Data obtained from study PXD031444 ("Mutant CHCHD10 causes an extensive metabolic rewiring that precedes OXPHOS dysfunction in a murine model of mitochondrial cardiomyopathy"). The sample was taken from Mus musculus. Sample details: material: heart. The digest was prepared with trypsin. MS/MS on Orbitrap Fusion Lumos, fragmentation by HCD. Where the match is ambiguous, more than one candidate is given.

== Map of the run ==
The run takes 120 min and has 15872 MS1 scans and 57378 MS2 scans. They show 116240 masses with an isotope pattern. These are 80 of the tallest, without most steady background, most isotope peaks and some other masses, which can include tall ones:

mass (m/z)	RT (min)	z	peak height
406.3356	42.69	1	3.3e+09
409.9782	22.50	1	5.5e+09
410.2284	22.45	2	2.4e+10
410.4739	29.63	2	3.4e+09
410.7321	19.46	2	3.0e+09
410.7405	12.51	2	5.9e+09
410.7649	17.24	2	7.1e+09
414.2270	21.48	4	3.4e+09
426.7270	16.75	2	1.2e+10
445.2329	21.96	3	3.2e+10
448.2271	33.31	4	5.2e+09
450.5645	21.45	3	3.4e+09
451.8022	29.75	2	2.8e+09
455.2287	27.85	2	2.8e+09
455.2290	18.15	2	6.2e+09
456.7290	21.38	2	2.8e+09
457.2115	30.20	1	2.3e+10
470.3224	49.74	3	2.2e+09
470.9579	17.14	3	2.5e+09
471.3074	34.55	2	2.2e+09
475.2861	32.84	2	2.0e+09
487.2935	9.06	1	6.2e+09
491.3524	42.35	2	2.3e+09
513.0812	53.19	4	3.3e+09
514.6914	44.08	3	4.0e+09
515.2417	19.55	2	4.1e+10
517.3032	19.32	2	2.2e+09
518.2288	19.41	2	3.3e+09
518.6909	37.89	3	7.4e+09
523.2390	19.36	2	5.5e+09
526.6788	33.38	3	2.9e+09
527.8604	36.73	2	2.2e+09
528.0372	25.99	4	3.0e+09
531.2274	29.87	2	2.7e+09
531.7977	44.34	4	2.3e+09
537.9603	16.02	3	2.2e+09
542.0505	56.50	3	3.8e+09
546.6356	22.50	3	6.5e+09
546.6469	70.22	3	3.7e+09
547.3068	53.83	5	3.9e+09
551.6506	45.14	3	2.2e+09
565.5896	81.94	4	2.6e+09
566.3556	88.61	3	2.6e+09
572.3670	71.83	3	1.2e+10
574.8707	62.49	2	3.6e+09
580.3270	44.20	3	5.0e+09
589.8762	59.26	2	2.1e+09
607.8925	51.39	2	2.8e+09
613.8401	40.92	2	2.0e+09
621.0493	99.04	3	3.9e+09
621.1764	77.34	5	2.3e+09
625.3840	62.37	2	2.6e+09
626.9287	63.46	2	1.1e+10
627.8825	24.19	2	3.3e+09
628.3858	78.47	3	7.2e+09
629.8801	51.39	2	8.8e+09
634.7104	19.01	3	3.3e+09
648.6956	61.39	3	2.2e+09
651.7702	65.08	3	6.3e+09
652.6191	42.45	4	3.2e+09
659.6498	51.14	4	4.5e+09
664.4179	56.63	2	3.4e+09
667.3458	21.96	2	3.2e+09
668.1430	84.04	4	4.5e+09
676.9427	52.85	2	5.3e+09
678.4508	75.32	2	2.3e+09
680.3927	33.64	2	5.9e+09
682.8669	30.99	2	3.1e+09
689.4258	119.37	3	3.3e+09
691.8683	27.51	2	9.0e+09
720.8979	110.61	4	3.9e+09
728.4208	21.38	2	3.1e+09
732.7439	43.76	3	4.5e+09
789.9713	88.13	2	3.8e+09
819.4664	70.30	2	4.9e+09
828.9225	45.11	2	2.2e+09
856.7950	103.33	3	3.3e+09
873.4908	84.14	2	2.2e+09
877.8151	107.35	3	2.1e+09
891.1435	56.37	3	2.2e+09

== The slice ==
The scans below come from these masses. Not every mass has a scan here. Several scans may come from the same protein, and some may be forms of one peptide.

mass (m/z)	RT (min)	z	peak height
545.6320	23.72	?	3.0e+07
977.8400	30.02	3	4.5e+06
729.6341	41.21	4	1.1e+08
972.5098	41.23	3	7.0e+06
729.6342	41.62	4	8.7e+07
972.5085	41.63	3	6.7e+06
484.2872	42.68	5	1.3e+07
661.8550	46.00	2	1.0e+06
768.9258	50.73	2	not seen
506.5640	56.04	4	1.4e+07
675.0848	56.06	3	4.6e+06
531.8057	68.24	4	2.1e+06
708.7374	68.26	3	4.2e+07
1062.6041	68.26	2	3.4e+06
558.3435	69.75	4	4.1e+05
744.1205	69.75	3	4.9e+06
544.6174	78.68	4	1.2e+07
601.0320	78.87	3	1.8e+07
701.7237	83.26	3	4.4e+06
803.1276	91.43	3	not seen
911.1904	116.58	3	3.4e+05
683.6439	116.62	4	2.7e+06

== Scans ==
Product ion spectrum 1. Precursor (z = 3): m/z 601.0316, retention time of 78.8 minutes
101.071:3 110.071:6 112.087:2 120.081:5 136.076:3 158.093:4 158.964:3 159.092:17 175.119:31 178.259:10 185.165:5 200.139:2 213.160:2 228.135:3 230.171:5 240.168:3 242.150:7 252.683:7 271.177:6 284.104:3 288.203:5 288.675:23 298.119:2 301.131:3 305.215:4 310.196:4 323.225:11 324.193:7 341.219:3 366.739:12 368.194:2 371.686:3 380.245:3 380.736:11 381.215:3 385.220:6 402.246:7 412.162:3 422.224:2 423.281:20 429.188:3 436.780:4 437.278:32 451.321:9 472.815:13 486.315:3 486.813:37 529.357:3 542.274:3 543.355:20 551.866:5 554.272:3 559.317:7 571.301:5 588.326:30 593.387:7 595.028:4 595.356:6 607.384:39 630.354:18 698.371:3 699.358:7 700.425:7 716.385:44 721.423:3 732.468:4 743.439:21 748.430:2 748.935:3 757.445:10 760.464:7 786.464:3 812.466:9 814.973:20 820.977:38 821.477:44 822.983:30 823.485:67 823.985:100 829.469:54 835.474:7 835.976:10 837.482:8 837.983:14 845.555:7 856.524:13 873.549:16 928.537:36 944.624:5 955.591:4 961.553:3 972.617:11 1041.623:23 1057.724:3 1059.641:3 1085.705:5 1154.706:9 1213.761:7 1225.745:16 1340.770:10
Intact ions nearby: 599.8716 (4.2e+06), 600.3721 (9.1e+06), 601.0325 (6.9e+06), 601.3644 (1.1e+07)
Labelled peaks: 101.071 -> imm(Q); 112.087 -> imm(R-NH3); 158.093 -> y1-NH3; 159.092 -> imm(W); 175.119 -> y1; 185.165 -> internal-LV-CO; 200.139 -> internal-NI-CO; 213.160 -> internal-LV; 228.135 -> internal-NI; 242.150 -> internal-IQ; 271.177 -> y2-NH3; 288.203 -> y2; 288.675 -> b2²⁺; 301.131 -> internal-WN; 305.215 -> whole tag; 324.193 -> b3²⁺; 341.219 -> internal-VIQ; 380.736 -> b4²⁺; 385.220 -> y3-NH3; 402.246 -> y3; 429.188 -> internal-QWN; 437.278 -> b5²⁺; 486.813 -> b6²⁺; 542.274 -> internal-IQWN; 543.355 -> b7²⁺; 559.317 -> b2-NH3; 571.301 -> y4-NH3; 588.326 -> y4; 595.028 -> parent-H2O³⁺; 595.356 -> parent-NH3³⁺; 607.384 -> b8²⁺; 630.354 -> b3-NH3; 699.358 -> y5-NH3; 700.425 -> b9²⁺; 716.385 -> y5; 732.468 -> a4; 743.439 -> b4-NH3; 748.935 -> b10-NH3²⁺; 757.445 -> b10²⁺; 760.464 -> b4; 829.469 -> y6; 845.555 -> a5; 856.524 -> b5-NH3; 873.549 -> b5; 928.537 -> y7; 944.624 -> a6; 955.591 -> b6-NH3; 972.617 -> b6; 1041.623 -> y8; 1085.705 -> b7; 1154.706 -> y9; 1213.761 -> b8; 1225.745 -> y10; 1340.770 -> y11
Leading candidate: (+304.21)-RDALLVIQWNIR - secure, 99%

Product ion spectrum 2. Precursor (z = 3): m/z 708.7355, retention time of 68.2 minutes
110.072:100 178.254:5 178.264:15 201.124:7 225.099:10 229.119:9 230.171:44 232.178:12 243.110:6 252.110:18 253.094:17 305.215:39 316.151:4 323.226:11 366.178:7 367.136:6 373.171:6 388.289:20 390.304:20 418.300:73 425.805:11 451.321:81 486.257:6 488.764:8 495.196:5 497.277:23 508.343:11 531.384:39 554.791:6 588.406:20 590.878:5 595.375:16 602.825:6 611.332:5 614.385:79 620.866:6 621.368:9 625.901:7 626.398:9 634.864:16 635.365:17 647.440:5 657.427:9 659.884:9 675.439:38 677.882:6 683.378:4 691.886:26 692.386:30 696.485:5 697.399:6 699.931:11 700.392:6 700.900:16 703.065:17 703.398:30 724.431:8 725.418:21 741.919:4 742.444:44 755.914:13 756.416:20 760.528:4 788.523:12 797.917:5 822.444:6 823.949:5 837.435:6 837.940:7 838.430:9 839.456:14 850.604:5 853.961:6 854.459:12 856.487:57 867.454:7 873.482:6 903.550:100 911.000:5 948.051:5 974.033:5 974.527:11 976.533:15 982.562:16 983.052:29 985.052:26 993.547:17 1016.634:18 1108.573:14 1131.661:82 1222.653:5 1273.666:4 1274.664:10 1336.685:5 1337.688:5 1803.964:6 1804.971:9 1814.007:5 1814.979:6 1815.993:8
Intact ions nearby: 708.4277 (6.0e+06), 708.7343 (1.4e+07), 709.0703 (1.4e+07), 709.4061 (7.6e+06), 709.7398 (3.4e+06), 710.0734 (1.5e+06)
Labelled peaks: 110.072 -> imm(H); 201.124 -> internal-SL; 225.099 -> internal-DH-CO; 229.119 -> internal-LD; 243.110 -> internal-NQ; 252.110 -> internal-HN; 253.094 -> internal-DH; 305.215 -> whole tag; 316.151 -> internal-SLD; 366.178 -> internal-IDH; 367.136 -> internal-DHN; 373.171 -> internal-GSLD; 390.304 -> a1; 418.300 -> b1; 451.321 -> y1; 488.764 -> y5-NH3²⁺; 495.196 -> internal-DHNQ; 497.277 -> y5²⁺; 531.384 -> b2; 554.791 -> y6²⁺; 588.406 -> b3; 602.825 -> y7-NH3²⁺; 611.332 -> y7²⁺; 614.385 -> y2; 634.864 -> b9²⁺; 635.365 -> b9²⁺+i; 647.440 -> a4; 657.427 -> b4-H2O; 675.439 -> b4; 683.378 -> b10-NH3²⁺; 691.886 -> b10²⁺; 692.386 -> b10²⁺+i; 703.065 -> parent-NH3³⁺; 703.398 -> parent-NH3³⁺+i; 724.431 -> y3-H2O; 725.418 -> y3-NH3; 742.444 -> y3; 755.914 -> b11²⁺; 756.416 -> b11²⁺+i; 760.528 -> a5; 788.523 -> b5; 839.456 -> y4-NH3; 853.961 -> y12²⁺; 854.459 -> y12²⁺+i; 856.487 -> y4; 903.550 -> b6; 993.547 -> y5; 1016.634 -> b7; 1108.573 -> y6; 1131.661 -> b8; 1336.685 -> y8; 1337.688 -> y8+i
Leading candidate: (+304.21)-LLGSLDIDHNQYK(+304.21) - secure, 99%

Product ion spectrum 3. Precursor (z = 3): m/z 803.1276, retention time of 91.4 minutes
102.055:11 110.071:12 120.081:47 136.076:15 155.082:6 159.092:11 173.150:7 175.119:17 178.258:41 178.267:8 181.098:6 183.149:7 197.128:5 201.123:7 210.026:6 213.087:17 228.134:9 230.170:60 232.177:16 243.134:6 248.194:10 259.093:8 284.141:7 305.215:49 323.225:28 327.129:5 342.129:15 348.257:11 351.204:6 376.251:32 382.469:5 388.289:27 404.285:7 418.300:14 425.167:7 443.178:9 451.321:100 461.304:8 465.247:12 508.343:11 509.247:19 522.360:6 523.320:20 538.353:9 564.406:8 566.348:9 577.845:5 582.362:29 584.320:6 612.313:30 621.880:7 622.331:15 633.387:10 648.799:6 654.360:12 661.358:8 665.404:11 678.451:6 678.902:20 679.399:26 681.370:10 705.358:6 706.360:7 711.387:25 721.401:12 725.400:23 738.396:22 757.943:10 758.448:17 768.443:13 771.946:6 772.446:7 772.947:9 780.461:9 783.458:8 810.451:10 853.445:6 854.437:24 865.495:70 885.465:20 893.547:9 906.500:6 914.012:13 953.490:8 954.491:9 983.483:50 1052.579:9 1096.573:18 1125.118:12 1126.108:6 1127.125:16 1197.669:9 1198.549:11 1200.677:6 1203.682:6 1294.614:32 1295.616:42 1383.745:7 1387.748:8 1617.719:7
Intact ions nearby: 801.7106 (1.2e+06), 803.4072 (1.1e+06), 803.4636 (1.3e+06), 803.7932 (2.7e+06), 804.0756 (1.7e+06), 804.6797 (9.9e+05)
Labelled peaks: 120.081 -> imm(F); 159.092 -> imm(W); 305.215 -> whole tag; 348.257 -> a1; 376.251 -> b1; 451.321 -> y1; 523.320 -> b2; 582.362 -> y2; 621.880 -> b6²⁺; 654.360 -> b3; 678.902 -> b7²⁺; 679.399 -> b7²⁺+i; 711.387 -> b4; 768.443 -> y3; 771.946 -> b8²⁺; 772.446 -> b8²⁺+i; 772.947 -> b8²⁺+2i; 810.451 -> b5; 865.495 -> y4
Leading candidate: (+304.21)-AFMGVK(+304.21)NWPWMK(+304.21) - secure, 99%

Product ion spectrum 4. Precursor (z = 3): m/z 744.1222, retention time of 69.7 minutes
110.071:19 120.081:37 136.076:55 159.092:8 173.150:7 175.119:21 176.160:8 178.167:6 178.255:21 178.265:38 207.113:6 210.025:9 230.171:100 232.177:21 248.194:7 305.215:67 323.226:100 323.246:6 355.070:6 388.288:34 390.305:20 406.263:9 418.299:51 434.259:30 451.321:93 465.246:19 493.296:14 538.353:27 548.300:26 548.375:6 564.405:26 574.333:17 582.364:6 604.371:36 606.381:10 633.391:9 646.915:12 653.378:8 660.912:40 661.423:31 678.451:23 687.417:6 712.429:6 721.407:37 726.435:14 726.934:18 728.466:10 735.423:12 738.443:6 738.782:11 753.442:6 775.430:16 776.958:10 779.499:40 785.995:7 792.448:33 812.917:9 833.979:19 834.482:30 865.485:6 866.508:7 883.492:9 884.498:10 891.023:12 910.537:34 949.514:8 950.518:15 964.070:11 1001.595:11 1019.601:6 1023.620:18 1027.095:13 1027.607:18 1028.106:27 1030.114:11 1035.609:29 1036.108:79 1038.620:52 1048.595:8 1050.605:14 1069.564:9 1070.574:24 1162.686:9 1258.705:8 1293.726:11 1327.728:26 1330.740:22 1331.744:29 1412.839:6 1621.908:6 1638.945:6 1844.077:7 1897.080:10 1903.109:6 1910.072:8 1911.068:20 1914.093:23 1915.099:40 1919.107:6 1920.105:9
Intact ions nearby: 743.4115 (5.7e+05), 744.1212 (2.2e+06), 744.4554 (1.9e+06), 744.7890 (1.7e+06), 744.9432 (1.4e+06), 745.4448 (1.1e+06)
Labelled peaks: 305.215 -> whole tag; 406.263 -> a1; 434.259 -> b1; 451.321 -> y1; 548.300 -> b2; 564.405 -> y2; 604.371 -> b5²⁺; 633.391 -> a3; 660.912 -> b6²⁺; 661.423 -> y3-NH3; 678.451 -> y3; 726.435 -> b7²⁺; 726.934 -> b7²⁺+i; 728.466 -> y7²⁺; 738.443 -> parent-NH3³⁺; 738.782 -> parent-NH3³⁺+i; 775.430 -> b4; 776.958 -> b8²⁺; 779.499 -> y4; 833.979 -> b9²⁺; 834.482 -> b9²⁺+i; 910.537 -> y5; 1023.620 -> y6
Leading candidate: (+304.21)-ENLNK(+304.21)LMTNLK(+304.21) - secure, 99%
Probable co-eluting peptide: (+304.21)-IWMVDSK(+304.21) (2+, m/z 743.93): 538.353 -> y2; 653.378 -> y3; 735.423 -> b3; 883.492 -> y5; 949.514 -> b5; 1069.564 -> y6

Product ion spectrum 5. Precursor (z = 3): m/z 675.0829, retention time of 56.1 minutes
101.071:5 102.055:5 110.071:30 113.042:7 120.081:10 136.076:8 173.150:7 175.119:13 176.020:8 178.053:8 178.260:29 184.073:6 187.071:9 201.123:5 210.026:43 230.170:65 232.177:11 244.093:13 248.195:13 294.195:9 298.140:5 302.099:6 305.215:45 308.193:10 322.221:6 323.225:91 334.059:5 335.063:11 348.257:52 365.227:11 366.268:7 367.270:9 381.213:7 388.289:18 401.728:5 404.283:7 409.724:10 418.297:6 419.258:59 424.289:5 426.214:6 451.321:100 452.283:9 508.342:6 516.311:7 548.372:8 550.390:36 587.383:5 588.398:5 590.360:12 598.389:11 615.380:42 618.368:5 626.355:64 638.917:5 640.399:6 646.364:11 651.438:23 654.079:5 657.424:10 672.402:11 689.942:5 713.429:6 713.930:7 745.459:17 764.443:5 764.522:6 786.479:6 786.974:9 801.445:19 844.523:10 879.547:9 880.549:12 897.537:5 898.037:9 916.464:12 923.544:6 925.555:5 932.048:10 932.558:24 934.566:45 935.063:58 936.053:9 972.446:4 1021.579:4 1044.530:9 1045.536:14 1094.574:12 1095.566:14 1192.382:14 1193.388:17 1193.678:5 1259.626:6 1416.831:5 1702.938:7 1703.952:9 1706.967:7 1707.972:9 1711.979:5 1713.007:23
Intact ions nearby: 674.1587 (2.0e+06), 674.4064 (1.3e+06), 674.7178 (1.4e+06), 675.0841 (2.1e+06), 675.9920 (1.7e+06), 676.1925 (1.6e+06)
Labelled peaks: 110.071 -> imm(H); 120.081 -> imm(F); 305.215 -> whole tag; 424.289 -> a1; 451.321 -> y1; 452.283 -> b1; 590.360 -> b5²⁺; 598.389 -> y2; 618.368 -> a3; 638.917 -> y5²⁺; 646.364 -> b3; 713.429 -> b7²⁺; 713.930 -> b7²⁺+i; 745.459 -> y3; 786.479 -> y8²⁺; 786.974 -> y8²⁺+i; 844.523 -> y4
Leading candidate: (+304.21)-FGHTK(+304.21)VFFK(+304.21) - secure, 99%

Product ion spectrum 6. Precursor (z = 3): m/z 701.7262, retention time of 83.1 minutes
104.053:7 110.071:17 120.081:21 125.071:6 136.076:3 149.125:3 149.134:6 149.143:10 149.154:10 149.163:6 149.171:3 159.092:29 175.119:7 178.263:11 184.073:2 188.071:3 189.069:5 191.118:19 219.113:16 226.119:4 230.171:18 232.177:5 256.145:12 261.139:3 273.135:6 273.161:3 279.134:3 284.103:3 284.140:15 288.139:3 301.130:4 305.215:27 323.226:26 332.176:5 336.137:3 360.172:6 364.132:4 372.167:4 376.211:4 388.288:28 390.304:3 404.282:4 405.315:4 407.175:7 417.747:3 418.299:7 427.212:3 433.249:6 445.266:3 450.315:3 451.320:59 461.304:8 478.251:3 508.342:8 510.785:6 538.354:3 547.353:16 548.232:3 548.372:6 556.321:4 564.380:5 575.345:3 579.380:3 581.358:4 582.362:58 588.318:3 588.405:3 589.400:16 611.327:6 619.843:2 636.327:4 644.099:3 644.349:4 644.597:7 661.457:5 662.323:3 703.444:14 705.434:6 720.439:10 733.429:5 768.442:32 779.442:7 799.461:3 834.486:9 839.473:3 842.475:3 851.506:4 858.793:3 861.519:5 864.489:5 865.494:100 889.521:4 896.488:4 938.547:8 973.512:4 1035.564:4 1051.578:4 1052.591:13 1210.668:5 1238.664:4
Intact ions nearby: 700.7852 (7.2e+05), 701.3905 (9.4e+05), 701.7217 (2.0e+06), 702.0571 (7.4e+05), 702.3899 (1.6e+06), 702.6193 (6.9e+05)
Relative to scan 3, this peptide measures about 304.20 Da lighter. The peaks in common include that scan's y1, y2, y3 and y4. Moved by the same mass, divided by the ion's charge: scan 3's b2 to 219.113, b4 to 407.175, b8²⁺ to 619.843.
Labelled peaks: 104.053 -> imm(M); 120.081 -> imm(F); 159.092 -> imm(W); 189.069 -> internal-MG; 191.118 -> a2; 219.113 -> b2; 256.145 -> internal-WP-CO; 273.135 -> internal-NW-CO; 284.140 -> internal-WP; 288.139 -> internal-MGV; 301.130 -> internal-NW; 305.215 -> whole tag; 336.137 -> internal-FMG; 376.211 -> y3-NH3²⁺; 407.175 -> b4; 433.249 -> y4²⁺; 451.320 -> y1; 547.353 -> internal-K(+304.21)N; 582.362 -> y2; 589.400 -> internal-GVK(+304.21); 611.327 -> b8-NH3²⁺; 619.843 -> b8²⁺; 703.444 -> internal-GVK(+304.21)N; 720.439 -> internal-MGVK(+304.21); 733.429 -> internal-K(+304.21)NW; 768.442 -> y3; 799.461 -> y7²⁺; 865.494 -> y4; 938.547 -> b6; 1035.564 -> b7-NH3; 1051.578 -> y5; 1052.591 -> b7; 1210.668 -> a8; 1238.664 -> b8
Leading candidate: AFMGVK(+304.21)NWPWMK(+304.21) - secure, 99%

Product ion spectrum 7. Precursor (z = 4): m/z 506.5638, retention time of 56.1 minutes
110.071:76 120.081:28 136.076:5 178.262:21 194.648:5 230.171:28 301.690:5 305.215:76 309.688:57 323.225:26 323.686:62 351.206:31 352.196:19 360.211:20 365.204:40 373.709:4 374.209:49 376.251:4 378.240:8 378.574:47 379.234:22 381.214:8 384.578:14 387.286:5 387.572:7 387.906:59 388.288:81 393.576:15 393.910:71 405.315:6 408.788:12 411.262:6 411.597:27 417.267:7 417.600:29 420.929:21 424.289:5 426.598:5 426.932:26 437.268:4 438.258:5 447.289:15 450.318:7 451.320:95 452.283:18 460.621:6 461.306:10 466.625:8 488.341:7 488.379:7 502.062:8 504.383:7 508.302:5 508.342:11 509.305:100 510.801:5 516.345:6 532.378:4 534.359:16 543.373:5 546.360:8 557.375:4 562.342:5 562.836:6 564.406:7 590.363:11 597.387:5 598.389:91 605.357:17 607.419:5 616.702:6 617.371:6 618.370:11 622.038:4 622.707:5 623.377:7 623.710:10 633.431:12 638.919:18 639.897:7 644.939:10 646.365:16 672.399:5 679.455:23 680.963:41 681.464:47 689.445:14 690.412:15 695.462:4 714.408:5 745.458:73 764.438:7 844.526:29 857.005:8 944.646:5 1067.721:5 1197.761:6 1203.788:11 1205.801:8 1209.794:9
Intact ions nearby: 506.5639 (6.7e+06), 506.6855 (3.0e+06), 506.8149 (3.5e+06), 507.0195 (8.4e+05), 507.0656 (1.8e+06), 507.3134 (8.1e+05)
Same neutral mass as scan 5, at another charge and at about the same time. Shared peaks include scan 5's b1, b3, b5²⁺, y1, y2, y3, y4 and y5²⁺.
Labelled peaks: 110.071 -> imm(H); 120.081 -> imm(F); 305.215 -> whole tag; 323.686 -> b3²⁺; 365.204 -> b4-H2O²⁺; 374.209 -> b4²⁺; 393.910 -> b5³⁺; 424.289 -> a1; 426.932 -> b6³⁺; 451.320 -> y1; 452.283 -> b1; 502.062 -> parent-H2O⁴⁺; 504.383 -> internal-K(+304.21)V-CO; 509.305 -> b2; 516.345 -> internal-TK(+304.21)-H2O; 532.378 -> internal-K(+304.21)V; 534.359 -> internal-TK(+304.21); 590.363 -> b5²⁺; 598.389 -> y2; 618.370 -> a3; 638.919 -> y5²⁺; 639.897 -> b6²⁺; 646.365 -> b3; 689.445 -> y6²⁺; 745.458 -> y3; 844.526 -> y4
Leading candidate: (+304.21)-FGHTK(+304.21)VFFK(+304.21) - secure, 99%

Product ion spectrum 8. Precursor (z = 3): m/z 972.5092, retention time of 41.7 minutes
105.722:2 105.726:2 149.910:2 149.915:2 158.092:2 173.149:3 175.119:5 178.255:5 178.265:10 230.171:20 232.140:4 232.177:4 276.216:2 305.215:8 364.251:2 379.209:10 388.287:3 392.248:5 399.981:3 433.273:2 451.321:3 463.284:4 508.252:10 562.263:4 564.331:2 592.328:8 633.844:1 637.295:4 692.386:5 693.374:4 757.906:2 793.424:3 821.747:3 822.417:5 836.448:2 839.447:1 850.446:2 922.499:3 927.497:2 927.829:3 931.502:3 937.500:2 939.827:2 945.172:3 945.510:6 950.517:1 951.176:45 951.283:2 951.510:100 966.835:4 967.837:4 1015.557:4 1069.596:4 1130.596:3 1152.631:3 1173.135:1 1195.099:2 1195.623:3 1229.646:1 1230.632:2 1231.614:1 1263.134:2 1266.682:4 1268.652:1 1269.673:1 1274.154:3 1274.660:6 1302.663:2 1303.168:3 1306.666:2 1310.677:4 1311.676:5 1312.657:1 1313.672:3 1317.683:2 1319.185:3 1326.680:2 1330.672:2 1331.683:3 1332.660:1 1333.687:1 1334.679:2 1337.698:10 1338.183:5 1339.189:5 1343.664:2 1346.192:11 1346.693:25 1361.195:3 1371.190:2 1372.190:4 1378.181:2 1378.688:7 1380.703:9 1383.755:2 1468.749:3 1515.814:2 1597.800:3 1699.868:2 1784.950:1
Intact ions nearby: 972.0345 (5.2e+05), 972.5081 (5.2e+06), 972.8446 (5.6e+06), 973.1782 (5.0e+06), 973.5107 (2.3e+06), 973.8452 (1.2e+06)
Labelled peaks: 158.092 -> y1-NH3; 175.119 -> y1; 232.140 -> y2; 305.215 -> whole tag; 364.251 -> a1; 379.209 -> y3; 392.248 -> b1; 463.284 -> b2; 508.252 -> y4; 564.331 -> a3; 592.328 -> b3; 637.295 -> y5; 692.386 -> b7²⁺; 693.374 -> b4; 757.906 -> b8²⁺; 793.424 -> b9²⁺; 822.417 -> b5; 850.446 -> b10²⁺; 951.176 -> parent-CH4SO³⁺; 951.510 -> parent-CH4SO³⁺+i; 966.835 -> parent-NH3³⁺; 1069.596 -> y6; 1152.631 -> y7-CH4SO; 1195.623 -> b13-H2O²⁺; 1266.682 -> y8-CH4SO; 1312.657 -> y8-H2O; 1330.672 -> y8; 1331.683 -> y8+i; 1333.687 -> b15-H2O²⁺; 1371.190 -> b16²⁺; 1383.755 -> b7; 1468.749 -> y10-CH4SO; 1597.800 -> y11-CH4SO; 1699.868 -> b10
Leading candidate: (+304.21)-SAETEK(+304.21)EMANM(+15.99)K(+304.21)EEFGR - secure, 99%

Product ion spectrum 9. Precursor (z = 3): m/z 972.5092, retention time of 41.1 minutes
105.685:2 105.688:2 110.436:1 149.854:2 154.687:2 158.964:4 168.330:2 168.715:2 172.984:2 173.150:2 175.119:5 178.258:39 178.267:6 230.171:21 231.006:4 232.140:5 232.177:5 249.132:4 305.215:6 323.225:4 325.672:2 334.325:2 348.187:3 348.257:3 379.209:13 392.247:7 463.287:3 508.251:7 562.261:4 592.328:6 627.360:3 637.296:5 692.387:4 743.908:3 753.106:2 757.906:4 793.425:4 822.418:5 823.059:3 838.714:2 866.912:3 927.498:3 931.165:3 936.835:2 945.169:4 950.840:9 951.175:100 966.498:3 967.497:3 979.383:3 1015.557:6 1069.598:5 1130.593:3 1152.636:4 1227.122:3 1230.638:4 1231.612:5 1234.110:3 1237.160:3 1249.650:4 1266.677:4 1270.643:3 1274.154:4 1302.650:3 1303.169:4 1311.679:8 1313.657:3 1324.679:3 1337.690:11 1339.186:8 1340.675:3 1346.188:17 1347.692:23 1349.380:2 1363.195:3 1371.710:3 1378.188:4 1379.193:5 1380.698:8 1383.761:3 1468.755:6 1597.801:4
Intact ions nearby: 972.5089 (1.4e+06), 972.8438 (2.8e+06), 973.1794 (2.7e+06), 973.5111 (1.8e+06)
The same precursor as scan 8. Recurring here: scan 8's b8²⁺, b9²⁺, y1, y2, y3, y4, y5 and y6.
Labelled peaks: 175.119 -> y1; 232.140 -> y2; 305.215 -> whole tag; 379.209 -> y3; 392.247 -> b1; 463.287 -> b2; 508.251 -> y4; 592.328 -> b3; 637.296 -> y5; 692.387 -> b7²⁺; 757.906 -> b8²⁺; 793.425 -> b9²⁺; 822.418 -> b5; 951.175 -> parent-CH4SO³⁺; 966.498 -> parent-H2O³⁺; 1069.598 -> y6; 1152.636 -> y7-CH4SO; 1227.122 -> y15²⁺; 1266.677 -> y8-CH4SO; 1313.657 -> y8-NH3; 1383.761 -> b7; 1468.755 -> y10-CH4SO; 1597.801 -> y11-CH4SO
Leading candidate: (+304.21)-SAETEK(+304.21)EMANM(+15.99)K(+304.21)EEFGR - secure, 98%

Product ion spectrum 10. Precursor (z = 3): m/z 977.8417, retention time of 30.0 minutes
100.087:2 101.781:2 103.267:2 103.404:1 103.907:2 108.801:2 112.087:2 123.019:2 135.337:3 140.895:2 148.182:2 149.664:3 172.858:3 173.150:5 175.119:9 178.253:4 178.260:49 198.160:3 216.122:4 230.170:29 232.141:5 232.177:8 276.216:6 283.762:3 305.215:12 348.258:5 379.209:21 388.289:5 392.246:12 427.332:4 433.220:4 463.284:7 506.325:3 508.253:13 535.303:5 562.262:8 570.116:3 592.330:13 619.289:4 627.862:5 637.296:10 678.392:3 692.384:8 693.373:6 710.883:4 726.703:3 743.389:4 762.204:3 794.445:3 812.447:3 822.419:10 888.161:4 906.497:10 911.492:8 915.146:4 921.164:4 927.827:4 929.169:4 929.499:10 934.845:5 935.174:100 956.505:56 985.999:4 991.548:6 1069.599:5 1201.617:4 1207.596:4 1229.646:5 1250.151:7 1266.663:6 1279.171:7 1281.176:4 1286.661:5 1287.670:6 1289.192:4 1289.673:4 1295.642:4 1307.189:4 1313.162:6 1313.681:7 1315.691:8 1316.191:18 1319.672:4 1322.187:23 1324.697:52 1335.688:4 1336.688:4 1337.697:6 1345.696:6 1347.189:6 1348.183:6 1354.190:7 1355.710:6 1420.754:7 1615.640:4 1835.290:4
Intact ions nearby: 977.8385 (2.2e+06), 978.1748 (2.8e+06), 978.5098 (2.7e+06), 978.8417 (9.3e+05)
Compared with scan 8, this peptide measures about 16.00 Da heavier. Shared peaks include that scan's b5, b7²⁺, y1, y2, y3, y4, y5 and y6.
Labelled peaks: 112.087 -> imm(R-NH3); 175.119 -> y1; 232.141 -> y2; 305.215 -> whole tag; 379.209 -> y3; 392.246 -> b1; 463.284 -> b2; 508.253 -> y4; 535.303 -> y6²⁺; 592.330 -> b3; 619.289 -> y5-H2O; 627.862 -> b6²⁺; 637.296 -> y5; 692.384 -> b7²⁺; 693.373 -> b4; 822.419 -> b5; 956.505 -> parent-CH4SO³⁺; 1069.599 -> y6
Leading candidate: (+304.21)-SAETEK(+304.21)EM(+15.99)ANM(+15.99)K(+304.21)EEFGR - secure, 99%

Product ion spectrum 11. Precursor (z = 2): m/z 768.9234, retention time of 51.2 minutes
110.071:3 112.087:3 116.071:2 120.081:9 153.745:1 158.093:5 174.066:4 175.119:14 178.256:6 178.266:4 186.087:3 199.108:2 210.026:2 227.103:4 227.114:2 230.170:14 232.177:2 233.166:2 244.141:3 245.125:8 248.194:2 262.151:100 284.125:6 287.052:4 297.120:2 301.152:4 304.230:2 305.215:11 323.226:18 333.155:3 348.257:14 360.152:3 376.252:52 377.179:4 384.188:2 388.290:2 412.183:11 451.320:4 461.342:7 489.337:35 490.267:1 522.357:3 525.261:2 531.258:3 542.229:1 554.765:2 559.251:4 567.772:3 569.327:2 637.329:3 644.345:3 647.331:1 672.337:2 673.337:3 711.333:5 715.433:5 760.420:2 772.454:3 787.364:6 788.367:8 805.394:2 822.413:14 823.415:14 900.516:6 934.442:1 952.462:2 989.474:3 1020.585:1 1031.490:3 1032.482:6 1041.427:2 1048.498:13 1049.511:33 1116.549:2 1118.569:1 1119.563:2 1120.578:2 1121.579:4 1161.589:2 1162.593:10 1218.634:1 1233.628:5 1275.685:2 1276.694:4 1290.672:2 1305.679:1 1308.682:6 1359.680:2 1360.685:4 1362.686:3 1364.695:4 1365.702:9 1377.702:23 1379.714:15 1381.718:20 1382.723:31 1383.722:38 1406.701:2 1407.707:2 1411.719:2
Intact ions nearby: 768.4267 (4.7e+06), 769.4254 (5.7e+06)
Labelled peaks: 112.087 -> imm(R-NH3); 120.081 -> imm(F); 158.093 -> y1-NH3; 175.119 -> y1; 186.087 -> internal-GQ; 199.108 -> internal-PE-CO; 227.103 -> internal-PE; 244.141 -> y2-H2O; 245.125 -> y2-NH3; 262.151 -> y2; 284.125 -> internal-PEG; 305.215 -> whole tag; 333.155 -> internal-GQF; 348.257 -> a1; 360.152 -> y3-NH3; 376.252 -> b1; 377.179 -> y3; 412.183 -> internal-PEGQ; 461.342 -> a2; 489.337 -> b2; 490.267 -> y4; 559.251 -> internal-PEGQF; 637.329 -> y5; 672.337 -> internal-PEGQFI; 715.433 -> b4; 772.454 -> b5; 822.413 -> y7; 823.415 -> y7+i; 900.516 -> b6; 1031.490 -> y9-NH3; 1048.498 -> y9; 1161.589 -> y10; 1275.685 -> b9
Leading candidate: (+304.21)-AIPEGQFIDSR - secure, 99%

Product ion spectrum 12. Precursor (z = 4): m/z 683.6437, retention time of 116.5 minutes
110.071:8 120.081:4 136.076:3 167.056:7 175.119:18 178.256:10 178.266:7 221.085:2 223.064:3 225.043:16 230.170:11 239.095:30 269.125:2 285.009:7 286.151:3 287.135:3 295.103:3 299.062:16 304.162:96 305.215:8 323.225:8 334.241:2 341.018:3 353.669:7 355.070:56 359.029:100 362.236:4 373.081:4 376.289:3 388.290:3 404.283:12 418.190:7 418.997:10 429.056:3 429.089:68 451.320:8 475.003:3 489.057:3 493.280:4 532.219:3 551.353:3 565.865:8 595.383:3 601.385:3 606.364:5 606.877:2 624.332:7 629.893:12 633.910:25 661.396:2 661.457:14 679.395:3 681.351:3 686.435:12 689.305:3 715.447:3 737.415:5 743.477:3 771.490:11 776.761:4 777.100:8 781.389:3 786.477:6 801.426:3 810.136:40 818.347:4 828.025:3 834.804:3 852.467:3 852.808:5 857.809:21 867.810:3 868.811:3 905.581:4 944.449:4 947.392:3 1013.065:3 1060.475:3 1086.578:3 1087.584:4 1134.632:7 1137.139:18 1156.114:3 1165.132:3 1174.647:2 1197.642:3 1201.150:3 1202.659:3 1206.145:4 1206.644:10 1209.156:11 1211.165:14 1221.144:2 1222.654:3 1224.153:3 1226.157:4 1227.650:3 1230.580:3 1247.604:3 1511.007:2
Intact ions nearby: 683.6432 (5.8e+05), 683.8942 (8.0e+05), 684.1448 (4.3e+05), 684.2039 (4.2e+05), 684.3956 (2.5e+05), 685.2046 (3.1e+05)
Labelled peaks: 120.081 -> imm(F); 175.119 -> y1; 286.151 -> y2-H2O; 287.135 -> y2-NH3; 304.162 -> y2; 305.215 -> whole tag; 353.669 -> y5²⁺; 376.289 -> a1; 404.283 -> b1; 418.190 -> y6²⁺; 532.219 -> internal-EMRD; 551.353 -> b2; 565.865 -> b4²⁺; 601.385 -> b5²⁺; 629.893 -> b6²⁺; 686.435 -> b7²⁺; 689.305 -> y5-NH3; 771.490 -> b9²⁺; 776.761 -> y17³⁺; 777.100 -> y17³⁺+i; 801.426 -> y14²⁺; 810.136 -> b16³⁺; 818.347 -> y6-NH3; 828.025 -> b10²⁺; 947.392 -> y7-NH3; 1060.475 -> y8-NH3; 1230.580 -> y10-NH3; 1247.604 -> y10
Leading candidate: (+304.21)-VFFK(+304.21)AGLLGLLEEMRDER - secure, 99%

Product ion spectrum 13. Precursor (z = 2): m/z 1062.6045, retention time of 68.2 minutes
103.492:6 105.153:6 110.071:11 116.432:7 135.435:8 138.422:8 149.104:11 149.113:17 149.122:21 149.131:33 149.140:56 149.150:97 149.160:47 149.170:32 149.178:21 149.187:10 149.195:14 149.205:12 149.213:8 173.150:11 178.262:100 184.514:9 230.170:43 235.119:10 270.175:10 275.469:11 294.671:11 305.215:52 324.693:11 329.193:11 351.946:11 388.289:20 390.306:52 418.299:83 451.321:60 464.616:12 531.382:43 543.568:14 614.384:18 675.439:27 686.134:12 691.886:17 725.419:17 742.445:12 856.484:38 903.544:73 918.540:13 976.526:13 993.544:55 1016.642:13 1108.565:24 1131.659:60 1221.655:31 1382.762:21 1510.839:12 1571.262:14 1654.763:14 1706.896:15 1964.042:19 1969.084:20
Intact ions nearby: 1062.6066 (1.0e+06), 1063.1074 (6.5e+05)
Same neutral mass as scan 2, at another charge and at about the same time. The peaks in common include scan 2's b8, b10²⁺, y1, y2, y3, y4, y5 and y6.
Labelled peaks: 110.071 -> imm(H); 305.215 -> whole tag; 390.306 -> a1; 418.299 -> b1; 451.321 -> y1; 531.382 -> b2; 614.384 -> y2; 675.439 -> b4; 691.886 -> b10²⁺; 725.419 -> y3-NH3; 742.445 -> y3; 856.484 -> y4; 903.544 -> b6; 976.526 -> y5-NH3; 993.544 -> y5; 1016.642 -> b7; 1108.565 -> y6; 1131.659 -> b8; 1221.655 -> y7; 1382.762 -> b10; 1706.896 -> y12
Leading candidate: (+304.21)-LLGSLDIDHNQYK(+304.21) - secure, 99%

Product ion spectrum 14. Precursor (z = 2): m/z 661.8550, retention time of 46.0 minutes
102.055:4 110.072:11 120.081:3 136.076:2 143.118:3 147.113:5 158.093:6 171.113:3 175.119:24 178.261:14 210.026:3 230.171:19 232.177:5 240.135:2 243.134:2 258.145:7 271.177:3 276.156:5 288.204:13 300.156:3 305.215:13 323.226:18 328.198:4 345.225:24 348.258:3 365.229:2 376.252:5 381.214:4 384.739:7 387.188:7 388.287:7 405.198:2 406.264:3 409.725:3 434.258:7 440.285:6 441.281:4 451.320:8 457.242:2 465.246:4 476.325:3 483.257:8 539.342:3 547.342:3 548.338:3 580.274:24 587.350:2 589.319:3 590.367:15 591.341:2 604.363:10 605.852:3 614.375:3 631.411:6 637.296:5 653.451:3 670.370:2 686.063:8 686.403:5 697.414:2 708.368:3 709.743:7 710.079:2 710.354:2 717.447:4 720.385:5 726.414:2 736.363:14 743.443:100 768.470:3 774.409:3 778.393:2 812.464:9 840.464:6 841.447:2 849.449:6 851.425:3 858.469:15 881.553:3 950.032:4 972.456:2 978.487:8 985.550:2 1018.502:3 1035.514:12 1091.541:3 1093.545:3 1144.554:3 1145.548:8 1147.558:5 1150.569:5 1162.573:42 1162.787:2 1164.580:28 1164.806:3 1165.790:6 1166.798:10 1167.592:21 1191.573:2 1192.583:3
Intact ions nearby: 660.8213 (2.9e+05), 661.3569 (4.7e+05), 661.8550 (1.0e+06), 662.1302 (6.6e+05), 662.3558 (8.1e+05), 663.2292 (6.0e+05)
Labelled peaks: 102.055 -> imm(E); 158.093 -> y1-NH3; 175.119 -> y1; 271.177 -> y2-NH3; 288.204 -> y2; 300.156 -> internal-LEG; 305.215 -> whole tag; 328.198 -> y3-NH3; 345.225 -> y3; 457.242 -> y4-NH3; 465.246 -> b1; 580.274 -> b2; 587.350 -> y5; 637.296 -> b3; 708.368 -> a4; 726.414 -> y7-NH3; 736.363 -> b4; 743.443 -> y7; 840.464 -> y8-H2O; 841.447 -> y8-NH3; 849.449 -> b5; 858.469 -> y8; 978.487 -> b6; 1035.514 -> b7
Leading candidate: (+304.21)-C(+57.02)N(+0.98)GVLEGIR - secure, 99%

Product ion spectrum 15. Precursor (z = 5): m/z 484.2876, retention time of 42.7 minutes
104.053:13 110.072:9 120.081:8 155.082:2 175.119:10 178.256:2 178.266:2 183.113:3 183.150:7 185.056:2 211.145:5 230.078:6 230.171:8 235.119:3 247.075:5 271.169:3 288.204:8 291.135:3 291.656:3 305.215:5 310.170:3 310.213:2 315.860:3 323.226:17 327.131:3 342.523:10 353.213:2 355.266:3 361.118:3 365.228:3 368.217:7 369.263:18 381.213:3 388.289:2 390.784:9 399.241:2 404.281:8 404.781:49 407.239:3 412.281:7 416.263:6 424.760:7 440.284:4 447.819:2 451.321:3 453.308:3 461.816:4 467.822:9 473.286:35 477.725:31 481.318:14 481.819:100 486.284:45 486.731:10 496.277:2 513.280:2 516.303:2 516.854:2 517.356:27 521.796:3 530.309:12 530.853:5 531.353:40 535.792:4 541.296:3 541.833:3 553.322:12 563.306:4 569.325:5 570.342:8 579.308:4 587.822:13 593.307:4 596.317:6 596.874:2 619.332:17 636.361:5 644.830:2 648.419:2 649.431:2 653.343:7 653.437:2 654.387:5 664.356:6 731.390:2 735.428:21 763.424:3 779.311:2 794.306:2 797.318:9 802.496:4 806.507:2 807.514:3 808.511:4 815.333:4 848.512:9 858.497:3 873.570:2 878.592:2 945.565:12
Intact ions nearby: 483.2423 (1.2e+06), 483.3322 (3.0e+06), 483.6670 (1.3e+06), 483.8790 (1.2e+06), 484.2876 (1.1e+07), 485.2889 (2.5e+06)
Labelled peaks: 104.053 -> imm(M); 110.072 -> imm(H); 175.119 -> y1; 288.204 -> y2; 305.215 -> whole tag; 310.213 -> internal-PLV; 327.131 -> internal-DNP; 361.118 -> internal-MDN; 369.263 -> b1²⁺; 399.241 -> y3-NH3; 404.781 -> b2²⁺; 416.263 -> y3; 453.308 -> b3²⁺; 481.819 -> b4²⁺; 531.353 -> b5²⁺; 553.322 -> y4; 596.874 -> b6²⁺; 654.387 -> b7²⁺
Leading candidate: (+304.21)-K(+304.21)APGVMDNPLVMHQLR via the M+3 peak - probable, 90%

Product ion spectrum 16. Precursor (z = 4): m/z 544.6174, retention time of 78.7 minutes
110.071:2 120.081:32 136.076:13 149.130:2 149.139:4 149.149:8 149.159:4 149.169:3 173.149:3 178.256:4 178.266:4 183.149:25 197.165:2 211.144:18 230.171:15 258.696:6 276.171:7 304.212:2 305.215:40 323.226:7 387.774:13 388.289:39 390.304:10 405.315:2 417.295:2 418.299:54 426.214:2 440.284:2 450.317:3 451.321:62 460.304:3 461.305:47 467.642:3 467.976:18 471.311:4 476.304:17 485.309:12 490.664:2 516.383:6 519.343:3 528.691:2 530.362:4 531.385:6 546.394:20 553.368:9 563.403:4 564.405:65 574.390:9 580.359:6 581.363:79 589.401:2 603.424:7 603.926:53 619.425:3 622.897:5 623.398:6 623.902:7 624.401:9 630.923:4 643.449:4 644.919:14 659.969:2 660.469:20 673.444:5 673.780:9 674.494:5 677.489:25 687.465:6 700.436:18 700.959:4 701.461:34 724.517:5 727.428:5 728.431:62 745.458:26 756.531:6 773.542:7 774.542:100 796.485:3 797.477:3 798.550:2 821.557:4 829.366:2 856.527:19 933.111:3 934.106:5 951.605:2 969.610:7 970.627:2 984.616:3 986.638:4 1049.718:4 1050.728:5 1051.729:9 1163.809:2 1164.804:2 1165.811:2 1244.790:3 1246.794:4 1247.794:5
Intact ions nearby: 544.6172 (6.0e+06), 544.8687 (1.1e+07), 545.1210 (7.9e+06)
Labelled peaks: 120.081 -> imm(F); 136.076 -> imm(Y); 305.215 -> whole tag; 387.774 -> y4²⁺; 451.321 -> y1; 467.976 -> b6³⁺; 476.304 -> b5-H2O²⁺; 485.309 -> b5²⁺; 546.394 -> y2-H2O; 564.405 -> y2; 603.926 -> y5²⁺; 643.449 -> internal-IK(+304.21)P; 660.469 -> y6²⁺; 677.489 -> y3; 701.461 -> b6²⁺; 756.531 -> y4-H2O; 774.542 -> y4; 856.527 -> b4; 951.605 -> b5-H2O; 969.610 -> b5
Leading candidate: LYFK(+304.21)IK(+304.21)PLLK(+304.21) - secure, 99%

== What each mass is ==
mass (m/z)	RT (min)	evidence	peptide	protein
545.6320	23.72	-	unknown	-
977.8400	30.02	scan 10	(+304.21)-SAETEK(+304.21)EM(+15.99)ANM(+15.99)K(+304.21)EEFGR	Myh6
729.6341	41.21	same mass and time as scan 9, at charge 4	(+304.21)-SAETEK(+304.21)EMANM(+15.99)K(+304.21)EEFGR	Myh6
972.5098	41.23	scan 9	(+304.21)-SAETEK(+304.21)EMANM(+15.99)K(+304.21)EEFGR	Myh6
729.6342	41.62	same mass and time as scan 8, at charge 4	(+304.21)-SAETEK(+304.21)EMANM(+15.99)K(+304.21)EEFGR	Myh6
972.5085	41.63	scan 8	(+304.21)-SAETEK(+304.21)EMANM(+15.99)K(+304.21)EEFGR	Myh6
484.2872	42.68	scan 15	(+304.21)-K(+304.21)APGVMDNPLVMHQLR via the M+3 peak	Myh6
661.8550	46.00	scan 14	(+304.21)-C(+57.02)N(+0.98)GVLEGIR	Myh6 (or a close relative)
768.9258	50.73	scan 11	(+304.21)-AIPEGQFIDSR	Myh6 (or a close relative)
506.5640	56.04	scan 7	(+304.21)-FGHTK(+304.21)VFFK(+304.21)	Myh6 (or a close relative)
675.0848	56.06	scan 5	(+304.21)-FGHTK(+304.21)VFFK(+304.21)	Myh6 (or a close relative)
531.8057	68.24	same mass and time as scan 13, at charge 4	(+304.21)-LLGSLDIDHNQYK(+304.21)	Myh6 (or a close relative)
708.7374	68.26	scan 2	(+304.21)-LLGSLDIDHNQYK(+304.21)	Myh6 (or a close relative)
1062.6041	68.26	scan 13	(+304.21)-LLGSLDIDHNQYK(+304.21)	Myh6 (or a close relative)
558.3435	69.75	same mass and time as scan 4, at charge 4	(+304.21)-ENLNK(+304.21)LMTNLK(+304.21)	Myh6 (or a close relative)
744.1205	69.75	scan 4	(+304.21)-ENLNK(+304.21)LMTNLK(+304.21)	Myh6 (or a close relative)
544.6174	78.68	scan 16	LYFK(+304.21)IK(+304.21)PLLK(+304.21)	Myh6 (or a close relative)
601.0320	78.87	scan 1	(+304.21)-RDALLVIQWNIR	Myh6
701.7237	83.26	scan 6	AFMGVK(+304.21)NWPWMK(+304.21)	Myh6 (or a close relative)
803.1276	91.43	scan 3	(+304.21)-AFMGVK(+304.21)NWPWMK(+304.21)	Myh6 (or a close relative)
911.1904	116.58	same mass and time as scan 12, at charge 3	(+304.21)-VFFK(+304.21)AGLLGLLEEMRDER	Myh6 (or a close relative)
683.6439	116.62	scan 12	(+304.21)-VFFK(+304.21)AGLLGLLEEMRDER	Myh6 (or a close relative)

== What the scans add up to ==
- Scans 1, 2, 3, 4, 5, 6, 7, 8, 9, 10, 11, 12, 13, 14, 15 and 16: 11 peptides of Myosin-6 (Myh6, Q02566). These scans cover residues 655-665, 681-705, 731-741, 747-782 and 810-860 of its 1938 residues. 8 of the peptides could also come from a close relative.